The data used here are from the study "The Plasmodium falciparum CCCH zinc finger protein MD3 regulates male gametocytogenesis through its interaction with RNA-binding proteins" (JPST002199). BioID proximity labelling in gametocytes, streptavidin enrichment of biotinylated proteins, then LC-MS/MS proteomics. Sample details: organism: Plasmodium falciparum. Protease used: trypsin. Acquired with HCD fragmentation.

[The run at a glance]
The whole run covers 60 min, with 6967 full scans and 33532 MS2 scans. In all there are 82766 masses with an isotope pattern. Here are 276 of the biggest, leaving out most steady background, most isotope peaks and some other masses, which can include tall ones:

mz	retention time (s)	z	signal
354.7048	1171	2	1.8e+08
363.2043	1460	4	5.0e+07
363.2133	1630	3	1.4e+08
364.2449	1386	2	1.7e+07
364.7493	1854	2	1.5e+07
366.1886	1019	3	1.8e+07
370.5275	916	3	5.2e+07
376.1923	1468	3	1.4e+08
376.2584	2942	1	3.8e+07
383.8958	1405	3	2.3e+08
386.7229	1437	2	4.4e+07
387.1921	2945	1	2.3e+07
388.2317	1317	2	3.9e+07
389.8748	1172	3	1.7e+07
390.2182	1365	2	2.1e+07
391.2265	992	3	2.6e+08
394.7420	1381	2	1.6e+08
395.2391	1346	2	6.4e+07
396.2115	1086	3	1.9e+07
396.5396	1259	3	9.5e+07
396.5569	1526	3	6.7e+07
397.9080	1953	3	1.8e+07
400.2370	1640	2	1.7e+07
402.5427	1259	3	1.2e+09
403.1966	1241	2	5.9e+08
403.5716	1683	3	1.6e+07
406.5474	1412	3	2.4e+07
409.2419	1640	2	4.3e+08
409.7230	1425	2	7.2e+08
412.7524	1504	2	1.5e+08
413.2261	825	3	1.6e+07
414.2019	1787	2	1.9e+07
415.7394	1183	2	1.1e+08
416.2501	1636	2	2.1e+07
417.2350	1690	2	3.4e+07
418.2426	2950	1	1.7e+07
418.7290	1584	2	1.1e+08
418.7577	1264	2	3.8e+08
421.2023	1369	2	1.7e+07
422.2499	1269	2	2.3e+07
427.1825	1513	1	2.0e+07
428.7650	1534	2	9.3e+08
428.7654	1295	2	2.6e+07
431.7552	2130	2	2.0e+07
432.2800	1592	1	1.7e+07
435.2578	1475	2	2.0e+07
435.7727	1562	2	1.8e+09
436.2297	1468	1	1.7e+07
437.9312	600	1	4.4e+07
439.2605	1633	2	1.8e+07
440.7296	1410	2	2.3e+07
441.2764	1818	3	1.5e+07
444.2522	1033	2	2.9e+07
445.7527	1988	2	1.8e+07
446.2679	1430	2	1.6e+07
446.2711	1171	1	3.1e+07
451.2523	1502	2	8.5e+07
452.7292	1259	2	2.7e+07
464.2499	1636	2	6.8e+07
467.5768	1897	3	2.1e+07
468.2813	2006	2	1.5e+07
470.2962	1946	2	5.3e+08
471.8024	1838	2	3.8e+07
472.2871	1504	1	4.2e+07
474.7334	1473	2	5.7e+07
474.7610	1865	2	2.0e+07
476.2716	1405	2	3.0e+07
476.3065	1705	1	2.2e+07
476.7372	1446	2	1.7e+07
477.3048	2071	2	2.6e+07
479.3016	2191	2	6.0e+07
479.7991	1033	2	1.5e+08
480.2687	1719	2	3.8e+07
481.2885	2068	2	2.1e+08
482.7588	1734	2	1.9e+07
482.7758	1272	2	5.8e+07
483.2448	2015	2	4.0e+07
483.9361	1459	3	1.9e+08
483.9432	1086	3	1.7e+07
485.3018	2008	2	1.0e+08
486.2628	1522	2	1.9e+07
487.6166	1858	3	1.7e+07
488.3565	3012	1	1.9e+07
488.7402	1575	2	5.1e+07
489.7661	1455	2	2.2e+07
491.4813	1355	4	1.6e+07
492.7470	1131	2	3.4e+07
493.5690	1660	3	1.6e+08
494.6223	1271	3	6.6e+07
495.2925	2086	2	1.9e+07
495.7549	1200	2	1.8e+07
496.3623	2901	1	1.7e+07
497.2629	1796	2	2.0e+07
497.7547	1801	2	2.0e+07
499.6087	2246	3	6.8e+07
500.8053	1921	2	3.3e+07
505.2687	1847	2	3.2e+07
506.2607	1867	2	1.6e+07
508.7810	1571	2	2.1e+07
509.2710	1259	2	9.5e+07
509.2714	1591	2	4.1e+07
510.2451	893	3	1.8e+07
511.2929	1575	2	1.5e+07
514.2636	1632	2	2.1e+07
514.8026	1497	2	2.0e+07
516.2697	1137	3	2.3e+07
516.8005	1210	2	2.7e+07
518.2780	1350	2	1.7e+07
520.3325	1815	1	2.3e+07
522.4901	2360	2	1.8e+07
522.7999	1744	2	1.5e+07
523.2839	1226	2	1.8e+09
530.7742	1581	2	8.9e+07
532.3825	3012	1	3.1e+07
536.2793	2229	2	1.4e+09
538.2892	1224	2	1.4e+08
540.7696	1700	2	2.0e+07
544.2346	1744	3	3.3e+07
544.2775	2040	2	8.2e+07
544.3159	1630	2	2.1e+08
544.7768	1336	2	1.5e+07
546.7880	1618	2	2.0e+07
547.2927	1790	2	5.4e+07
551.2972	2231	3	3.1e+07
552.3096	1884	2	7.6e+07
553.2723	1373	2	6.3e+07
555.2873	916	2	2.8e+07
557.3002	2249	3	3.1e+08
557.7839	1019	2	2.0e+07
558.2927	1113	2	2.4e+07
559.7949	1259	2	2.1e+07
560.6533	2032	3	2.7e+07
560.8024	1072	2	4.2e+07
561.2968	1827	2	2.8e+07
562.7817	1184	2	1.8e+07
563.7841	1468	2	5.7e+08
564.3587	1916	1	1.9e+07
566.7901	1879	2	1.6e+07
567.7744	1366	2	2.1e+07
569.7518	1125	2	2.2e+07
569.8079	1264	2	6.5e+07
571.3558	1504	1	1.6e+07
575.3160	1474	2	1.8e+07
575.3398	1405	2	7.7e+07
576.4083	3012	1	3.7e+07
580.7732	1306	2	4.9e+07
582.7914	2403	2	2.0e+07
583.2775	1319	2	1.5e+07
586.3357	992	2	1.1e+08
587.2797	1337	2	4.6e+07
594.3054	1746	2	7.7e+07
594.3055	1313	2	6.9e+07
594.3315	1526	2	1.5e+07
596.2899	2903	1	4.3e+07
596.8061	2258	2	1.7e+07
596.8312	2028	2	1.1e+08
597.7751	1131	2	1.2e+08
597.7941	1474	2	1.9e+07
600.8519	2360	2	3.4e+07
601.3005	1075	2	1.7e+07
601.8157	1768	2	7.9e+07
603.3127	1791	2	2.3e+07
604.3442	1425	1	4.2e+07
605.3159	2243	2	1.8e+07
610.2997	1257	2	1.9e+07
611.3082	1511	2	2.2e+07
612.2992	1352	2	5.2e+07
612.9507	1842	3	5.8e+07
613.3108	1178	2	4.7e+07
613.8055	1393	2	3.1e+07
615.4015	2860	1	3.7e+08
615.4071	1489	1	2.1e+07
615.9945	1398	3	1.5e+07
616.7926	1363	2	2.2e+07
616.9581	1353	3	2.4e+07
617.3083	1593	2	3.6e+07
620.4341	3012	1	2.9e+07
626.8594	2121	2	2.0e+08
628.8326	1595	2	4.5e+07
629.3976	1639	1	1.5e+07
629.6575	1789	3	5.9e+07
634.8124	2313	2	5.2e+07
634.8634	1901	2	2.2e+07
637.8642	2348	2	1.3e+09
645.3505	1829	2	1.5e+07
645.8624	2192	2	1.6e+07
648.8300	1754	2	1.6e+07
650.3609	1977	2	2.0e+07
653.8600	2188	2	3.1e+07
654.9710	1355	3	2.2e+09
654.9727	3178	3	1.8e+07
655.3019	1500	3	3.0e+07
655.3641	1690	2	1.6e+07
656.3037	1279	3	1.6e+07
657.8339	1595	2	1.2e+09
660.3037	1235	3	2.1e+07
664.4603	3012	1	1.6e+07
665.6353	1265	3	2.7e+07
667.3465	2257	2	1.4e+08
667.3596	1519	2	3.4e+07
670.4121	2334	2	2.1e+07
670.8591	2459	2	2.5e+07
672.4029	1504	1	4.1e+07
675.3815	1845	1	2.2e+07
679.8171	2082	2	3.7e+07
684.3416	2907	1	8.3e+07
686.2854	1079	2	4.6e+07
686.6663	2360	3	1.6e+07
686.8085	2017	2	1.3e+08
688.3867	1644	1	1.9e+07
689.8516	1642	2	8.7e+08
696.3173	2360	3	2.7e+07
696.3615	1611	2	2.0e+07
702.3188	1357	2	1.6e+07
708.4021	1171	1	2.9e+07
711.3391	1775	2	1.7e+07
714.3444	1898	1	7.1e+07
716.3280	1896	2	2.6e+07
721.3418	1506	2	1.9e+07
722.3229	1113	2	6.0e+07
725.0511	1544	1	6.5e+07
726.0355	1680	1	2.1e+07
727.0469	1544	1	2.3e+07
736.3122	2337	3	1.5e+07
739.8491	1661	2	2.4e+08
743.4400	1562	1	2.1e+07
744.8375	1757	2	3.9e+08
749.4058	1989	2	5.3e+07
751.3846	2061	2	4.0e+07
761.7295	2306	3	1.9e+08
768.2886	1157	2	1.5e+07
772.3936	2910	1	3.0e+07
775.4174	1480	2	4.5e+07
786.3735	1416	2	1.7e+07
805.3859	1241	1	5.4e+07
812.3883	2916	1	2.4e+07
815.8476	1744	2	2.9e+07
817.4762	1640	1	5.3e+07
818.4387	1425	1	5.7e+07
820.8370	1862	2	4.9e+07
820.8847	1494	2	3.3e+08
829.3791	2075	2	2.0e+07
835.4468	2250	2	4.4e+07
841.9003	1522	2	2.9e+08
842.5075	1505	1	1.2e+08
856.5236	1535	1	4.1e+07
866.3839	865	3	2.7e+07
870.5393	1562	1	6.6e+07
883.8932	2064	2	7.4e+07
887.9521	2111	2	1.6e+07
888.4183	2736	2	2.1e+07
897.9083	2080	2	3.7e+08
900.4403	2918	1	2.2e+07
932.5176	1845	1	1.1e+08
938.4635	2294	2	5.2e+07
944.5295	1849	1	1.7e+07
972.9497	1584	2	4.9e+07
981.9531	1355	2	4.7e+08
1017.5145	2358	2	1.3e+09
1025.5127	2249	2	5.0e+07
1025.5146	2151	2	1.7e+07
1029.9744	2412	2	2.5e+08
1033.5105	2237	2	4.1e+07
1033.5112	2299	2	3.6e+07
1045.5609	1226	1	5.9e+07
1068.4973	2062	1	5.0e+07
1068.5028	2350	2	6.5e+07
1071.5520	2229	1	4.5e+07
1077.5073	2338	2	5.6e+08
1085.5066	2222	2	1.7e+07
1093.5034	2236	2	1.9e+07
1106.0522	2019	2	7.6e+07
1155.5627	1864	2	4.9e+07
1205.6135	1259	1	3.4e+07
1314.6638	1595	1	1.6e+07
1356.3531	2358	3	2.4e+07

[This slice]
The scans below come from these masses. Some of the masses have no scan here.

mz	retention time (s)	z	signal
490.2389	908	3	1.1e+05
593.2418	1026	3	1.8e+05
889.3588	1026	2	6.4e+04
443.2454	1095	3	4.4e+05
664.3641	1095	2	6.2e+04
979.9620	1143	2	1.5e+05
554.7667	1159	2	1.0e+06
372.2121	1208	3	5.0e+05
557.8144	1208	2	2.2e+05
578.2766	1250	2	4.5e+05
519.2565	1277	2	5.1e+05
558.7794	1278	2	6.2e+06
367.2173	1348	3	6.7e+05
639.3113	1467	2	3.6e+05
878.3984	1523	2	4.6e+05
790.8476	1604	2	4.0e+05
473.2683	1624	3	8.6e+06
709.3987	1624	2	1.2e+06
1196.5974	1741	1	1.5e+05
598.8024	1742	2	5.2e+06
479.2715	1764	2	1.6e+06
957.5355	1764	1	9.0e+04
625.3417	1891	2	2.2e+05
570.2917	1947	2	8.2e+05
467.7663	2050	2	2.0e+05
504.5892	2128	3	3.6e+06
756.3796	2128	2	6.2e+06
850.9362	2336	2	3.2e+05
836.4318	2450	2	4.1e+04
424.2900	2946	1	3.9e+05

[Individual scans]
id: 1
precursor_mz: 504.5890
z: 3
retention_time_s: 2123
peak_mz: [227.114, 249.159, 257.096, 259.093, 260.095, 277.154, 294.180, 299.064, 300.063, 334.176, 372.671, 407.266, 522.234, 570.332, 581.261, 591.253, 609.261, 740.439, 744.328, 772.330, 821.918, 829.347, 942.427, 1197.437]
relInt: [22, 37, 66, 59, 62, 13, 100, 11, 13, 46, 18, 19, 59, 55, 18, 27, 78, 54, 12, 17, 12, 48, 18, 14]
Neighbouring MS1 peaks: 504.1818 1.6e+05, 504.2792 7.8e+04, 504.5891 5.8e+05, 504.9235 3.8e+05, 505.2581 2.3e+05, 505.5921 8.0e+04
Candidates:
1. SRYDSYGLYIFK: high, 99%
Fragment assignments:
m/z 227.114: b(2)-NH3
m/z 277.154: y(2)-NH3
m/z 294.180: y(2)
m/z 334.176: YGL internal
m/z 407.266: y(3)
m/z 522.234: b(4)
m/z 570.332: y(4)
m/z 591.253: b(5)-H2O
m/z 609.261: b(5)
m/z 740.439: y(6)
m/z 744.328: a(6)
m/z 772.330: b(6)
m/z 829.347: b(7)
m/z 942.427: b(8)

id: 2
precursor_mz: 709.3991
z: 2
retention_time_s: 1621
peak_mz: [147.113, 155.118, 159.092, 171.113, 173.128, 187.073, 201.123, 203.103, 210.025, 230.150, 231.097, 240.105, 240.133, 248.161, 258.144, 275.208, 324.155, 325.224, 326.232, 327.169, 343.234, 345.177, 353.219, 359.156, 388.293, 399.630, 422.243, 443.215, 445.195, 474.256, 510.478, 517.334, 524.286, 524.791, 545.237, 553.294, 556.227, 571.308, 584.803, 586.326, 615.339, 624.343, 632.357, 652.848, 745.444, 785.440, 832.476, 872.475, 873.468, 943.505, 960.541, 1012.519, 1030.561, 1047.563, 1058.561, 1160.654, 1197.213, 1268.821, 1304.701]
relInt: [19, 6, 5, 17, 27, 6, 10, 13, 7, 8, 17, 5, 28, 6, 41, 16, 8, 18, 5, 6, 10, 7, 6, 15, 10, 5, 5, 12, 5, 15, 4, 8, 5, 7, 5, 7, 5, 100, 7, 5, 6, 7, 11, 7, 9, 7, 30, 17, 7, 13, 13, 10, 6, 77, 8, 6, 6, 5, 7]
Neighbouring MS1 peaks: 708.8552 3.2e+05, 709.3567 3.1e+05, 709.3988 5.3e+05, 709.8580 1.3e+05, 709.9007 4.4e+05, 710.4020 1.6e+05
Candidates:
1. LGSISQSIDEIKK: high, 99%
Fragment assignments:
m/z 147.113: y(1)
m/z 171.113: b(2)
m/z 173.128: SI-CO internal
m/z 201.123: SI internal
m/z 230.150: a(3)
m/z 240.133: b(3)-H2O
m/z 258.144: b(3)
m/z 275.208: y(2)
m/z 345.177: GSIS internal
m/z 353.219: b(4)-H2O
m/z 388.293: y(3)
m/z 445.195: SIDE internal
m/z 517.334: y(4)
m/z 524.286: y(9)++
m/z 524.791: y(9)++ iso1
m/z 586.326: b(6)
m/z 615.339: y(5)-NH3
m/z 624.343: y(11)++
m/z 632.357: y(5)
m/z 652.848: y(12)++
m/z 745.444: y(6)
m/z 832.476: y(7)
m/z 943.505: y(8)-NH3
m/z 960.541: y(8)
m/z 1047.563: y(9)
m/z 1160.654: y(10)
m/z 1304.701: y(12)
Further peaks fit a co-eluting peptide: TEQWSTLPPETK [z=2] - b(2) 231.097, y(2) 248.161, b(3) 359.156, y(4) 474.256, b(4) 545.237, y(5) 571.308, y(7) 785.440, y(8) 872.475

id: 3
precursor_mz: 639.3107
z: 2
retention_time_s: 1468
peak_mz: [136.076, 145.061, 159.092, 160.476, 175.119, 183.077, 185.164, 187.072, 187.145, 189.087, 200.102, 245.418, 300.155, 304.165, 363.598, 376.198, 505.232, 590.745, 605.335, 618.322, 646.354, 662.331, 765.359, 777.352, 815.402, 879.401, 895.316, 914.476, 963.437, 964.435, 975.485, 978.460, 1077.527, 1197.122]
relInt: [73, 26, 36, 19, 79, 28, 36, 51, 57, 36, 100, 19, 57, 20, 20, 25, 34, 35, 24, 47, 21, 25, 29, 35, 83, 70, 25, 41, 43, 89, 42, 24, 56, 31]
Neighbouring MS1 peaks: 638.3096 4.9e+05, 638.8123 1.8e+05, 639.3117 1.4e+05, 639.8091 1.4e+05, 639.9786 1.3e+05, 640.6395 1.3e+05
Candidates:
1. GEIVNM[Oxidation]LEGSGR: high, 99%
Fragment assignments:
m/z 175.119: y(1)
m/z 187.072: b(2)
m/z 300.155: b(3)
m/z 376.198: y(4)
m/z 505.232: y(5)
m/z 618.322: y(6)
m/z 765.359: y(7)
m/z 815.402: y(8)-CH4SO
m/z 879.401: y(8)
m/z 914.476: y(9)-CH4SO
m/z 978.460: y(9)

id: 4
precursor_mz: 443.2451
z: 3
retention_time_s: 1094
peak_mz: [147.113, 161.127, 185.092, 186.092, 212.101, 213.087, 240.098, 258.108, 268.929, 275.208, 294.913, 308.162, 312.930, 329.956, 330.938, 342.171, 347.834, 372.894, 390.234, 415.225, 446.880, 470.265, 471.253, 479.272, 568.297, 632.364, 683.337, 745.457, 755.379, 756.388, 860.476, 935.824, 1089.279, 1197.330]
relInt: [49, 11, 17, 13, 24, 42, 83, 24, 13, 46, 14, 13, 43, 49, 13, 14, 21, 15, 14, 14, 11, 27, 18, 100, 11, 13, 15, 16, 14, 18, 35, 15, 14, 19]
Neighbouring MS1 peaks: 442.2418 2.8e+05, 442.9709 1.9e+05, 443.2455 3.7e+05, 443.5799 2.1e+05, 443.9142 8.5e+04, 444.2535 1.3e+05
Candidates:
1. EQLPDLNKDKK: high, 99%
Fragment assignments:
m/z 147.113: y(1)
m/z 185.092: PD-CO internal
m/z 213.087: PD internal
m/z 240.098: b(2)-H2O
m/z 258.108: b(2)
m/z 275.208: y(2)
m/z 390.234: y(3)
m/z 470.265: y(8)-H2O++
m/z 471.253: DLNK internal
m/z 479.272: y(8)++
m/z 683.337: PDLNKD internal
m/z 745.457: y(6)
m/z 860.476: y(7)

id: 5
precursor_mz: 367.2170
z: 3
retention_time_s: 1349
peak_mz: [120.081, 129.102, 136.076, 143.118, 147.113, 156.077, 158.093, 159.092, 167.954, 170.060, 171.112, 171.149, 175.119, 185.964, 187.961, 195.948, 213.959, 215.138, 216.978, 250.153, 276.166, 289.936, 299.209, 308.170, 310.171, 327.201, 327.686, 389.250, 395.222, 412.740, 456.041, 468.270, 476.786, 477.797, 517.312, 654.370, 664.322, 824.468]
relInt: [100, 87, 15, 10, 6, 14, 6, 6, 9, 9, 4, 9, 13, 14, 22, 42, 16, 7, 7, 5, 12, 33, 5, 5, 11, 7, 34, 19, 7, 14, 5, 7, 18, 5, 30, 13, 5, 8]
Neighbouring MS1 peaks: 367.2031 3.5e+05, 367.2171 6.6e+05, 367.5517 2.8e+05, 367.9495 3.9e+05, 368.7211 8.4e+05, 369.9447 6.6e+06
Candidates:
1. FKGLHQITR: high, 99%
Fragment assignments:
m/z 120.081: F immonium
m/z 143.118: GL-CO internal
m/z 158.093: y(1)-NH3
m/z 171.112: GL internal
m/z 175.119: y(1)
m/z 215.138: IT internal
m/z 250.153: y(4)-H2O++
m/z 276.166: b(2)
m/z 299.209: KGL internal
m/z 308.170: GLH internal
m/z 327.686: y(5)++
m/z 389.250: y(3)
m/z 412.740: b(7)++
m/z 468.270: y(8)-NH3++
m/z 476.786: y(8)++
m/z 517.312: y(4)
m/z 654.370: y(5)
m/z 824.468: b(7)

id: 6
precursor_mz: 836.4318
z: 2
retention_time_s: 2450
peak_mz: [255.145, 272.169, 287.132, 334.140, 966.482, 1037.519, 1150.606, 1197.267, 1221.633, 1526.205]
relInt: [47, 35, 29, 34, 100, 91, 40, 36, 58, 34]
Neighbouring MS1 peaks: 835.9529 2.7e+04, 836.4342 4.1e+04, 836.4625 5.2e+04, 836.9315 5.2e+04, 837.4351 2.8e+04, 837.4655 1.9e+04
Candidates:
1. SYTVAIAGYALAQMGR: fairly high, 90%
Fragment assignments:
m/z 334.140: b(3)-H2O
m/z 966.482: y(9)
m/z 1037.519: y(10)
m/z 1150.606: y(11)
m/z 1221.633: y(12)

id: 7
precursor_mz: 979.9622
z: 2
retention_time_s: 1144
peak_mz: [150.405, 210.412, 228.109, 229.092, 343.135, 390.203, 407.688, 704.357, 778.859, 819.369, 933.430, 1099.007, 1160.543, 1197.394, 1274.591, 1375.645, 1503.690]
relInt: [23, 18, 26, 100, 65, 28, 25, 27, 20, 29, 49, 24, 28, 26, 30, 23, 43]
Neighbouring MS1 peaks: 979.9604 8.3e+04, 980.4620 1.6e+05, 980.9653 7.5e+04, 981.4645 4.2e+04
Candidates:
1. NNNIQTNNINDNTVNEK: high, 99%
Fragment assignments:
m/z 229.092: b(2)
m/z 343.135: b(3)
m/z 390.203: y(3)
m/z 704.357: y(6)
m/z 819.369: y(7)
m/z 933.430: y(8)
m/z 1160.543: y(10)
m/z 1274.591: y(11)
m/z 1375.645: y(12)
m/z 1503.690: y(13)

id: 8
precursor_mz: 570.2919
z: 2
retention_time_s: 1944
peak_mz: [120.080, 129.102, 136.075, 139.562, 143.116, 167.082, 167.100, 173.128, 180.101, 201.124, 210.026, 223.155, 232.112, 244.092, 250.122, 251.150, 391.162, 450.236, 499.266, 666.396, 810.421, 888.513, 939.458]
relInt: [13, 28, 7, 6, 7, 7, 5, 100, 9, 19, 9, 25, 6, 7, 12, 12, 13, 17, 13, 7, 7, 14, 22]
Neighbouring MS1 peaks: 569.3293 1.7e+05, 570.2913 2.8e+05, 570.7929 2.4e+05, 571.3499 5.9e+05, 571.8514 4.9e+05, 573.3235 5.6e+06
Candidates:
1. TVENFVSICK: fairly high, 90%
Fragment assignments:
m/z 120.080: F immonium
m/z 129.102: y(1)-H2O
m/z 173.128: a(2)
m/z 201.124: b(2)
m/z 232.112: y(2)-H2O
m/z 244.092: EN internal
m/z 250.122: y(2)
m/z 391.162: ENF internal
m/z 450.236: y(4)
m/z 810.421: y(7)
m/z 939.458: y(8)

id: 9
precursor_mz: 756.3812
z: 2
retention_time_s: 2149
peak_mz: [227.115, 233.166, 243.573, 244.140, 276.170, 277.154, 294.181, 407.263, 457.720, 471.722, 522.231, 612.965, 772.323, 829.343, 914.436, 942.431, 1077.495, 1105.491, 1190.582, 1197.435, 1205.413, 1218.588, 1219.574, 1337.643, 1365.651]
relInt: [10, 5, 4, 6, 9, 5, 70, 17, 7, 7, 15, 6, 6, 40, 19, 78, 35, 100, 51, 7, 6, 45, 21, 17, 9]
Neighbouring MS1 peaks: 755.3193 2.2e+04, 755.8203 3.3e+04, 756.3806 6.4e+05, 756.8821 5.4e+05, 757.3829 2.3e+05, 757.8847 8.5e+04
The same neutral mass as scan 1, at another charge and at about the same time. The peaks in common include scan 1's b(4), b(6), b(7), b(8), y(2) and y(3).
Candidates:
1. SRYDSYGLYIFK: high, 99%
Fragment assignments:
m/z 227.115: b(2)-NH3
m/z 244.140: b(2)
m/z 276.170: y(2)-H2O
m/z 277.154: y(2)-NH3
m/z 294.181: y(2)
m/z 407.263: y(3)
m/z 471.722: b(8)++
m/z 522.231: b(4)
m/z 772.323: b(6)
m/z 829.343: b(7)
m/z 914.436: a(8)
m/z 942.431: b(8)
m/z 1077.495: a(9)
m/z 1105.491: b(9)
m/z 1190.582: a(10)
m/z 1218.588: b(10)
m/z 1337.643: a(11)
m/z 1365.651: b(11)

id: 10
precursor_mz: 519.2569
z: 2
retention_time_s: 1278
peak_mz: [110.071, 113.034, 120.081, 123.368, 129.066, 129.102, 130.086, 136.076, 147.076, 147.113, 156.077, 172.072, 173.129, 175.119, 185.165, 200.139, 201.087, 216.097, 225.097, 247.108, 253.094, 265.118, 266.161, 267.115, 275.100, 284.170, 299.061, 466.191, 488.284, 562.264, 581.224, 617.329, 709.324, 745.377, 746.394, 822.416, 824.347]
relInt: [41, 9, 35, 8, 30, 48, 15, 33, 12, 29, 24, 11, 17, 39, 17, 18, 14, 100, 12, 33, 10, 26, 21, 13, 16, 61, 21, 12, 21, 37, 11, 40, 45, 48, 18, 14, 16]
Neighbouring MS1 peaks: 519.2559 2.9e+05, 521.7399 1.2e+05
Candidates:
1. TNIFYDHK: high, 99%
Fragment assignments:
m/z 110.071: H immonium
m/z 120.081: F immonium
m/z 129.102: y(1)-H2O
m/z 130.086: y(1)-NH3
m/z 136.076: Y immonium
m/z 147.113: y(1)
m/z 216.097: b(2)
m/z 225.097: DH-CO internal
m/z 253.094: DH internal
m/z 266.161: y(2)-H2O
m/z 284.170: y(2)
m/z 562.264: y(4)
m/z 709.324: y(5)
m/z 822.416: y(6)

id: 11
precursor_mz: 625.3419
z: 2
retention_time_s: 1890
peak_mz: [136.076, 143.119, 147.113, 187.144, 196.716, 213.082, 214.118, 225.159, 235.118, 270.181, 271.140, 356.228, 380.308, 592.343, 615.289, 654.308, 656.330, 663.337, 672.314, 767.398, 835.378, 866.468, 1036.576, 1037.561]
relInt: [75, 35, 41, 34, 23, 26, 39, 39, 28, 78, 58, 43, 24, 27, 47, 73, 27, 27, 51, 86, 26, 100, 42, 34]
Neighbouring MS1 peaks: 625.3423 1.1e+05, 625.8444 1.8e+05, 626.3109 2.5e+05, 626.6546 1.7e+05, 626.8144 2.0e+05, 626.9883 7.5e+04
Candidates:
1. GGVGLVLYNTEK: high, 99%
Fragment assignments:
m/z 136.076: Y immonium
m/z 147.113: y(1)
m/z 214.118: b(3)
m/z 270.181: VGL internal
m/z 271.140: b(4)
m/z 654.308: y(5)
m/z 767.398: y(6)
m/z 866.468: y(7)
m/z 1036.576: y(9)

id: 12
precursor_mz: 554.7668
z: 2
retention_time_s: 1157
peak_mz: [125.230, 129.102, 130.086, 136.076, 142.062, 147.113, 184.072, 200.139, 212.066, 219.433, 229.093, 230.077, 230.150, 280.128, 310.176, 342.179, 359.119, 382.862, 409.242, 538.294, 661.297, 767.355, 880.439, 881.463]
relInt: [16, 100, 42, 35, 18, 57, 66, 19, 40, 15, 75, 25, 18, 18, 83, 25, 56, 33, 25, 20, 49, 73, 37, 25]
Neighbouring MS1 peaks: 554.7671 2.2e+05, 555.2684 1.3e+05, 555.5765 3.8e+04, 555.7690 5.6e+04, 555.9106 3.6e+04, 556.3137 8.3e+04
Candidates:
1. NNINDEVYK: high, 99%
Fragment assignments:
m/z 129.102: y(1)-H2O
m/z 130.086: y(1)-NH3
m/z 136.076: Y immonium
m/z 147.113: y(1)
m/z 212.066: b(2)-NH3
m/z 229.093: b(2)
m/z 230.077: ND internal
m/z 310.176: y(2)
m/z 342.179: b(3)
m/z 359.119: NDE internal
m/z 409.242: y(3)
m/z 767.355: y(6)
m/z 880.439: y(7)

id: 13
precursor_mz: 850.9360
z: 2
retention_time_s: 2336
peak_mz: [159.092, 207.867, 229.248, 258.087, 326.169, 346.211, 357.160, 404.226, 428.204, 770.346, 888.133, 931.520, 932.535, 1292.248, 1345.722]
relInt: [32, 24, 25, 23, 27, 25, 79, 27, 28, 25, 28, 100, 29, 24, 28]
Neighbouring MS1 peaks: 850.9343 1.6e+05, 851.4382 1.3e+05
Candidates:
1. C[Carbamidomethyl]PVAENVPIDFLAQK: fairly high, 90%
Fragment assignments:
m/z 258.087: b(2)
m/z 326.169: PID internal
m/z 346.211: y(3)
m/z 357.160: b(3)
m/z 428.204: b(4)
m/z 770.346: b(7)
m/z 931.520: y(8)

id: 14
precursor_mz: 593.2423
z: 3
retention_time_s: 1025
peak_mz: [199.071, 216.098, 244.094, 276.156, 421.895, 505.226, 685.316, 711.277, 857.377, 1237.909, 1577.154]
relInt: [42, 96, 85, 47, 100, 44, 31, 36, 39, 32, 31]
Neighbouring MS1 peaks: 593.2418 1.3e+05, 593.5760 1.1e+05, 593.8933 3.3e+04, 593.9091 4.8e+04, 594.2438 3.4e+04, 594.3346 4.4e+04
Candidates:
1. NEIGTDMC[Carbamidomethyl]NHTNDEK: fairly high, 90%
Fragment assignments:
m/z 216.098: a(2)
m/z 244.094: b(2)
m/z 276.156: y(2)
m/z 505.226: y(4)
m/z 711.277: y(12)++
m/z 857.377: y(7)

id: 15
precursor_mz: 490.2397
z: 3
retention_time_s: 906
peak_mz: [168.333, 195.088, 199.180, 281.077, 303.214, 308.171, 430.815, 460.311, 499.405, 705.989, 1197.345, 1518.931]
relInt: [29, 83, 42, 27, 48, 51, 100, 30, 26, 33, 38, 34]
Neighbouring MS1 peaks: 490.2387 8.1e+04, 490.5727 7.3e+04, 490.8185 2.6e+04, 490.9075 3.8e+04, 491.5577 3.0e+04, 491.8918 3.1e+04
Candidates:
1. GHLIEEEENDKR: fairly high, 90%
Fragment assignments:
m/z 195.088: b(2)
m/z 303.214: y(2)
m/z 308.171: b(3)

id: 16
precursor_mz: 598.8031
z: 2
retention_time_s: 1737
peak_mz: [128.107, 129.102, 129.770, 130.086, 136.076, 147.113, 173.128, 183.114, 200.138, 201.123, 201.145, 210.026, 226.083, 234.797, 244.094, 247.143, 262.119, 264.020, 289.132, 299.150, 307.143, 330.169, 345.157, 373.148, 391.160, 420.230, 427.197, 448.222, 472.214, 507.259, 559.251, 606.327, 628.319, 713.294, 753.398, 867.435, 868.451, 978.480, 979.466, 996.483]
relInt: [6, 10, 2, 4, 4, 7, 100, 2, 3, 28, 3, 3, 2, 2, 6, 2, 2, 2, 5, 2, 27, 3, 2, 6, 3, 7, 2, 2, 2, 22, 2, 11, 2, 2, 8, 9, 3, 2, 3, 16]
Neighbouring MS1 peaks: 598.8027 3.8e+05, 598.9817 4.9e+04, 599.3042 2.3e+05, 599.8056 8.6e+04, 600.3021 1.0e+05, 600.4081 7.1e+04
Against scan 8, the neutral mass is about 57.02 Da heavier. Recurring here: scan 8's b(2). Moved by the same mass: scan 8's y(2) to 307.143, y(4) to 507.259, y(7) to 867.435, y(8) to 996.483.
Candidates:
1. TVENFVSIC[Carbamidomethyl]K: high, 99%
Fragment assignments:
m/z 129.102: y(1)-H2O
m/z 130.086: y(1)-NH3
m/z 147.113: y(1)
m/z 173.128: a(2)
m/z 183.114: b(2)-H2O
m/z 201.123: b(2)
m/z 226.083: EN-H2O internal
m/z 244.094: EN internal
m/z 247.143: FV internal
m/z 262.119: NF internal
m/z 289.132: y(2)-H2O
m/z 307.143: y(2)
m/z 330.169: b(3)
m/z 373.148: ENF-H2O internal
m/z 391.160: ENF internal
m/z 420.230: y(3)
m/z 448.222: NFVS internal
m/z 507.259: y(4)
m/z 606.327: y(5)
m/z 753.398: y(6)
m/z 867.435: y(7)
m/z 978.480: y(8)-H2O
m/z 979.466: y(8)-NH3
m/z 996.483: y(8)

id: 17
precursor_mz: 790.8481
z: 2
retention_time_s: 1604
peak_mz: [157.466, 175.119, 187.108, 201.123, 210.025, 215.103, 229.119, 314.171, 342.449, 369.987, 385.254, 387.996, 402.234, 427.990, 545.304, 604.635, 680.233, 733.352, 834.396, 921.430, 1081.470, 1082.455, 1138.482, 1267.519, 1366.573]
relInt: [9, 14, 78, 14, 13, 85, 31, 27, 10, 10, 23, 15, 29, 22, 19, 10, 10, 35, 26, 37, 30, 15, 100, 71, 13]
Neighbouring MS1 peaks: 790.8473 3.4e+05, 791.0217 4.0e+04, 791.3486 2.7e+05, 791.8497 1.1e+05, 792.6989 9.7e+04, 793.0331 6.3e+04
Candidates:
1. DVVEGC[Carbamidomethyl]STGMC[Carbamidomethyl]PLR: high, 99%
Fragment assignments:
m/z 175.119: y(1)
m/z 187.108: a(2)
m/z 201.123: VE-CO internal
m/z 215.103: b(2)
m/z 229.119: VE internal
m/z 314.171: b(3)
m/z 385.254: y(3)
m/z 733.352: y(6)
m/z 834.396: y(7)
m/z 921.430: y(8)
m/z 1081.470: y(9)
m/z 1138.482: y(10)
m/z 1267.519: y(11)
m/z 1366.573: y(12)

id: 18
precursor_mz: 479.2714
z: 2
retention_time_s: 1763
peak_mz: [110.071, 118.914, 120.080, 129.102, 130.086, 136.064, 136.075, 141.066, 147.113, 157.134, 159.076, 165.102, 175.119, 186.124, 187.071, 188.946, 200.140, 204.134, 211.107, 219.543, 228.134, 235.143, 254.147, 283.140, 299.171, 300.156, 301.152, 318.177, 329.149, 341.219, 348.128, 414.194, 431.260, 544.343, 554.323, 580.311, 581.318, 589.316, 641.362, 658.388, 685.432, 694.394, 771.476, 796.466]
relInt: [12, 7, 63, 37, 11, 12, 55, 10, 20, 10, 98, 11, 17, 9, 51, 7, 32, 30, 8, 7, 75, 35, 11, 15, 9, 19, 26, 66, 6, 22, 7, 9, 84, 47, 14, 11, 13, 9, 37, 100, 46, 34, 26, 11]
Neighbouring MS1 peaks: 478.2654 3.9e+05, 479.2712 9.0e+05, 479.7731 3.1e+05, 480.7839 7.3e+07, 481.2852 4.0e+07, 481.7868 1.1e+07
Candidates:
1. DAINILNGK: high, 99%
Fragment assignments:
m/z 129.102: y(1)-H2O
m/z 130.086: y(1)-NH3
m/z 147.113: y(1)
m/z 159.076: a(2)
m/z 186.124: y(2)-H2O
m/z 187.071: b(2)
m/z 200.140: IN-CO internal
m/z 204.134: y(2)
m/z 228.134: IN internal
m/z 299.171: AIN internal
m/z 300.156: b(3)
m/z 301.152: y(3)-NH3
m/z 318.177: y(3)
m/z 341.219: INI internal
m/z 414.194: b(4)
m/z 431.260: y(4)
m/z 544.343: y(5)
m/z 641.362: y(6)-NH3
m/z 658.388: y(6)
m/z 771.476: y(7)

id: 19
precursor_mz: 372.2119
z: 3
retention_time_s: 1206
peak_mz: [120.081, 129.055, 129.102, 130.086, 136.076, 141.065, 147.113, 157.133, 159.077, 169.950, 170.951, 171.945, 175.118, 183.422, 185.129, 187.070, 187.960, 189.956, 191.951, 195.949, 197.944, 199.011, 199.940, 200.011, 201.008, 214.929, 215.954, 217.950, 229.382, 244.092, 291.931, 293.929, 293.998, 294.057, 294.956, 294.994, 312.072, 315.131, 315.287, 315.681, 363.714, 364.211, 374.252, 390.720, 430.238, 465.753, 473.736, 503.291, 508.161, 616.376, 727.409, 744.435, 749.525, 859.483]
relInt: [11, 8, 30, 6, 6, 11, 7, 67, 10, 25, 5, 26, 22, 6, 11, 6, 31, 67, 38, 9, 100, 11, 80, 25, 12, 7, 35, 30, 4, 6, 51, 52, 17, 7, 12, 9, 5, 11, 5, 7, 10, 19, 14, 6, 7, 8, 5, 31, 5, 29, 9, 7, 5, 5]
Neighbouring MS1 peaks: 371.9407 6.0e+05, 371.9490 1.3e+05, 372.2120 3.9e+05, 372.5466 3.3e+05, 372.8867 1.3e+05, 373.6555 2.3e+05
Candidates:
1. AIADQLEAKR: high, 99%
Fragment assignments:
m/z 157.133: a(2)
m/z 175.118: y(1)
m/z 185.129: b(2)
m/z 315.131: ADQ internal
m/z 363.714: y(6)-H2O++
m/z 364.211: y(6)-NH3++
m/z 374.252: y(3)
m/z 430.238: y(7)++
m/z 465.753: y(8)++
m/z 503.291: y(4)
m/z 616.376: y(5)
m/z 727.409: y(6)-NH3
m/z 744.435: y(6)

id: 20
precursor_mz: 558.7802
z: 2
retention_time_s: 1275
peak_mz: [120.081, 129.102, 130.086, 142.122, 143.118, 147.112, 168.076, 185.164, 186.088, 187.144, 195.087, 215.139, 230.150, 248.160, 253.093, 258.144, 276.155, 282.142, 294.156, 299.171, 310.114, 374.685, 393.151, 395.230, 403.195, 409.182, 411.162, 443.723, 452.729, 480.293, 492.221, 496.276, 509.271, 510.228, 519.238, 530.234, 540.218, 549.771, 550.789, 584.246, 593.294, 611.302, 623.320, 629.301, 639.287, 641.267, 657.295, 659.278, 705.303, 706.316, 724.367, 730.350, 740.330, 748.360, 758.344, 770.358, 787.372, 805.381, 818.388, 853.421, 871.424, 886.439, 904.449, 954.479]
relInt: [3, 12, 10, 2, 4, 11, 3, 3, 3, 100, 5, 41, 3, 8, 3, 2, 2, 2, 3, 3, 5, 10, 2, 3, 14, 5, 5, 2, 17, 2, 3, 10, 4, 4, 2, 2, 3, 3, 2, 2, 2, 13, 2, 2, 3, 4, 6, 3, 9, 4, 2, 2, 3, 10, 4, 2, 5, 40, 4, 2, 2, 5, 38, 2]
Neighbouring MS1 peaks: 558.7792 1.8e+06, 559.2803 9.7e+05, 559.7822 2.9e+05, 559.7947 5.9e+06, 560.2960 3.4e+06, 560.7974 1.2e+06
Candidates:
1. QGLLGENEEK: fairly high, 90%
Fragment assignments:
m/z 129.102: y(1)-H2O
m/z 130.086: y(1)-NH3
m/z 147.112: y(1)
m/z 168.076: b(2)-H2O
m/z 186.088: b(2)
m/z 258.144: y(2)-H2O
m/z 276.155: y(2)
m/z 282.142: b(3)-NH3
m/z 299.171: b(3)
m/z 395.230: b(4)-NH3
m/z 519.238: y(4)
m/z 549.771: precursor-H2O++
m/z 705.303: y(6)
m/z 818.388: y(7)

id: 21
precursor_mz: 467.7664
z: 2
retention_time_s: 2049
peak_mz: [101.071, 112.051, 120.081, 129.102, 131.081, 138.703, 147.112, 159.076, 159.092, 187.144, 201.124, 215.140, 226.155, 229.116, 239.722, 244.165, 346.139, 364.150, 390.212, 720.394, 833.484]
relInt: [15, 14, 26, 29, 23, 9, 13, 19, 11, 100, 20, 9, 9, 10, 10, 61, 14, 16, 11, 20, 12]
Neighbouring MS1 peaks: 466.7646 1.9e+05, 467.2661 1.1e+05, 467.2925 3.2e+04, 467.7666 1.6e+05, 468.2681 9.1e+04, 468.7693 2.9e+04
Candidates:
1. TLDFTIPK: fairly high, 85%
Fragment assignments:
m/z 120.081: F immonium
m/z 129.102: y(1)-H2O
m/z 147.112: y(1)
m/z 187.144: a(2)
m/z 215.140: b(2)
m/z 226.155: y(2)-H2O
m/z 244.165: y(2)
m/z 346.139: DFT-H2O internal
m/z 364.150: DFT internal
m/z 720.394: y(6)
m/z 833.484: y(7)

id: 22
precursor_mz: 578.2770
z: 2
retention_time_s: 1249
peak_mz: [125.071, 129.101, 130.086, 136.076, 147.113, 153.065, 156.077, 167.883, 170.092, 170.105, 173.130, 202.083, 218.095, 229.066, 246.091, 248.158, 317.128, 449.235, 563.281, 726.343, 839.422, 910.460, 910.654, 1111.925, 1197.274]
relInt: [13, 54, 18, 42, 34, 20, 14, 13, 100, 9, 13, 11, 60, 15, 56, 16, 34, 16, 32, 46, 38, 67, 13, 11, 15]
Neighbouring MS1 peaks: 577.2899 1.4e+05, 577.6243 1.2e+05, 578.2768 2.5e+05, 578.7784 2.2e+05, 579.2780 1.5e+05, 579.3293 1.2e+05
Candidates:
1. NMALYNNSTK: high, 99%
Fragment assignments:
m/z 129.101: y(1)-H2O
m/z 130.086: y(1)-NH3
m/z 136.076: Y immonium
m/z 147.113: y(1)
m/z 202.083: NS internal
m/z 218.095: a(2)
m/z 229.066: b(2)-NH3
m/z 246.091: b(2)
m/z 248.158: y(2)
m/z 317.128: b(3)
m/z 449.235: y(4)
m/z 563.281: y(5)
m/z 726.343: y(6)
m/z 839.422: y(7)
m/z 910.460: y(8)

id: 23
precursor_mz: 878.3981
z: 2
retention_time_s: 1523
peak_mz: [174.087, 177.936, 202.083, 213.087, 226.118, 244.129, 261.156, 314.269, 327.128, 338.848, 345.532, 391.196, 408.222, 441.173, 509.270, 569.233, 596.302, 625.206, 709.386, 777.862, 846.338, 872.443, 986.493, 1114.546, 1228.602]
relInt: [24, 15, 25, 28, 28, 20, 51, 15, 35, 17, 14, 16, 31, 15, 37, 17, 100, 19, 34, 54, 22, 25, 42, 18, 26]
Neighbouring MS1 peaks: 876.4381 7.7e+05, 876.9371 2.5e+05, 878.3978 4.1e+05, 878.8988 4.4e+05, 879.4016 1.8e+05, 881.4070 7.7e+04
Candidates:
1. NSPDNNQNYISTFNK: high, 99%
Fragment assignments:
m/z 174.087: a(2)
m/z 202.083: b(2)
m/z 213.087: PD internal
m/z 244.129: y(2)-NH3
m/z 261.156: y(2)
m/z 327.128: PDN internal
m/z 391.196: y(3)-NH3
m/z 408.222: y(3)
m/z 441.173: PDNN internal
m/z 509.270: y(4)
m/z 569.233: PDNNQ internal
m/z 596.302: y(5)
m/z 709.386: y(6)
m/z 777.862: y(13)++
m/z 872.443: y(7)
m/z 986.493: y(8)
m/z 1114.546: y(9)
m/z 1228.602: y(10)

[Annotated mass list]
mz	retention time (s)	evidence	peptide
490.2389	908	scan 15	GHLIEEEENDKR
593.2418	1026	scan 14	NEIGTDMC[Carbamidomethyl]NHTNDEK
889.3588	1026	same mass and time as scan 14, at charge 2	NEIGTDMC[Carbamidomethyl]NHTNDEK
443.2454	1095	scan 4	EQLPDLNKDKK
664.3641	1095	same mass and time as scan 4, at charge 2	EQLPDLNKDKK
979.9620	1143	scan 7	NNNIQTNNINDNTVNEK
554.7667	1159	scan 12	NNINDEVYK
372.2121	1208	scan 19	AIADQLEAKR
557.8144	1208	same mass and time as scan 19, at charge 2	AIADQLEAKR
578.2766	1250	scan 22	NMALYNNSTK
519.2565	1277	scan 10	TNIFYDHK
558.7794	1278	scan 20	QGLLGENEEK
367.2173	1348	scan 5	FKGLHQITR
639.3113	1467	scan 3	GEIVNM[Oxidation]LEGSGR
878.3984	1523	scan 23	NSPDNNQNYISTFNK
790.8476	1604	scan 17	DVVEGC[Carbamidomethyl]STGMC[Carbamidomethyl]PLR
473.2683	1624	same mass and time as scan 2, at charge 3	LGSISQSIDEIKK
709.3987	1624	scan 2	LGSISQSIDEIKK
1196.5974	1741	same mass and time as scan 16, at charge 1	TVENFVSIC[Carbamidomethyl]K
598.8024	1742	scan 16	TVENFVSIC[Carbamidomethyl]K
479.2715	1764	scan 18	DAINILNGK
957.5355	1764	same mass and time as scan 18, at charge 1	DAINILNGK
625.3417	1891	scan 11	GGVGLVLYNTEK
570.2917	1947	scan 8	TVENFVSICK
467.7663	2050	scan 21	TLDFTIPK
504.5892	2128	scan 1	SRYDSYGLYIFK
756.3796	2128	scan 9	SRYDSYGLYIFK
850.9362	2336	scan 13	C[Carbamidomethyl]PVAENVPIDFLAQK
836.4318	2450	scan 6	SYTVAIAGYALAQMGR
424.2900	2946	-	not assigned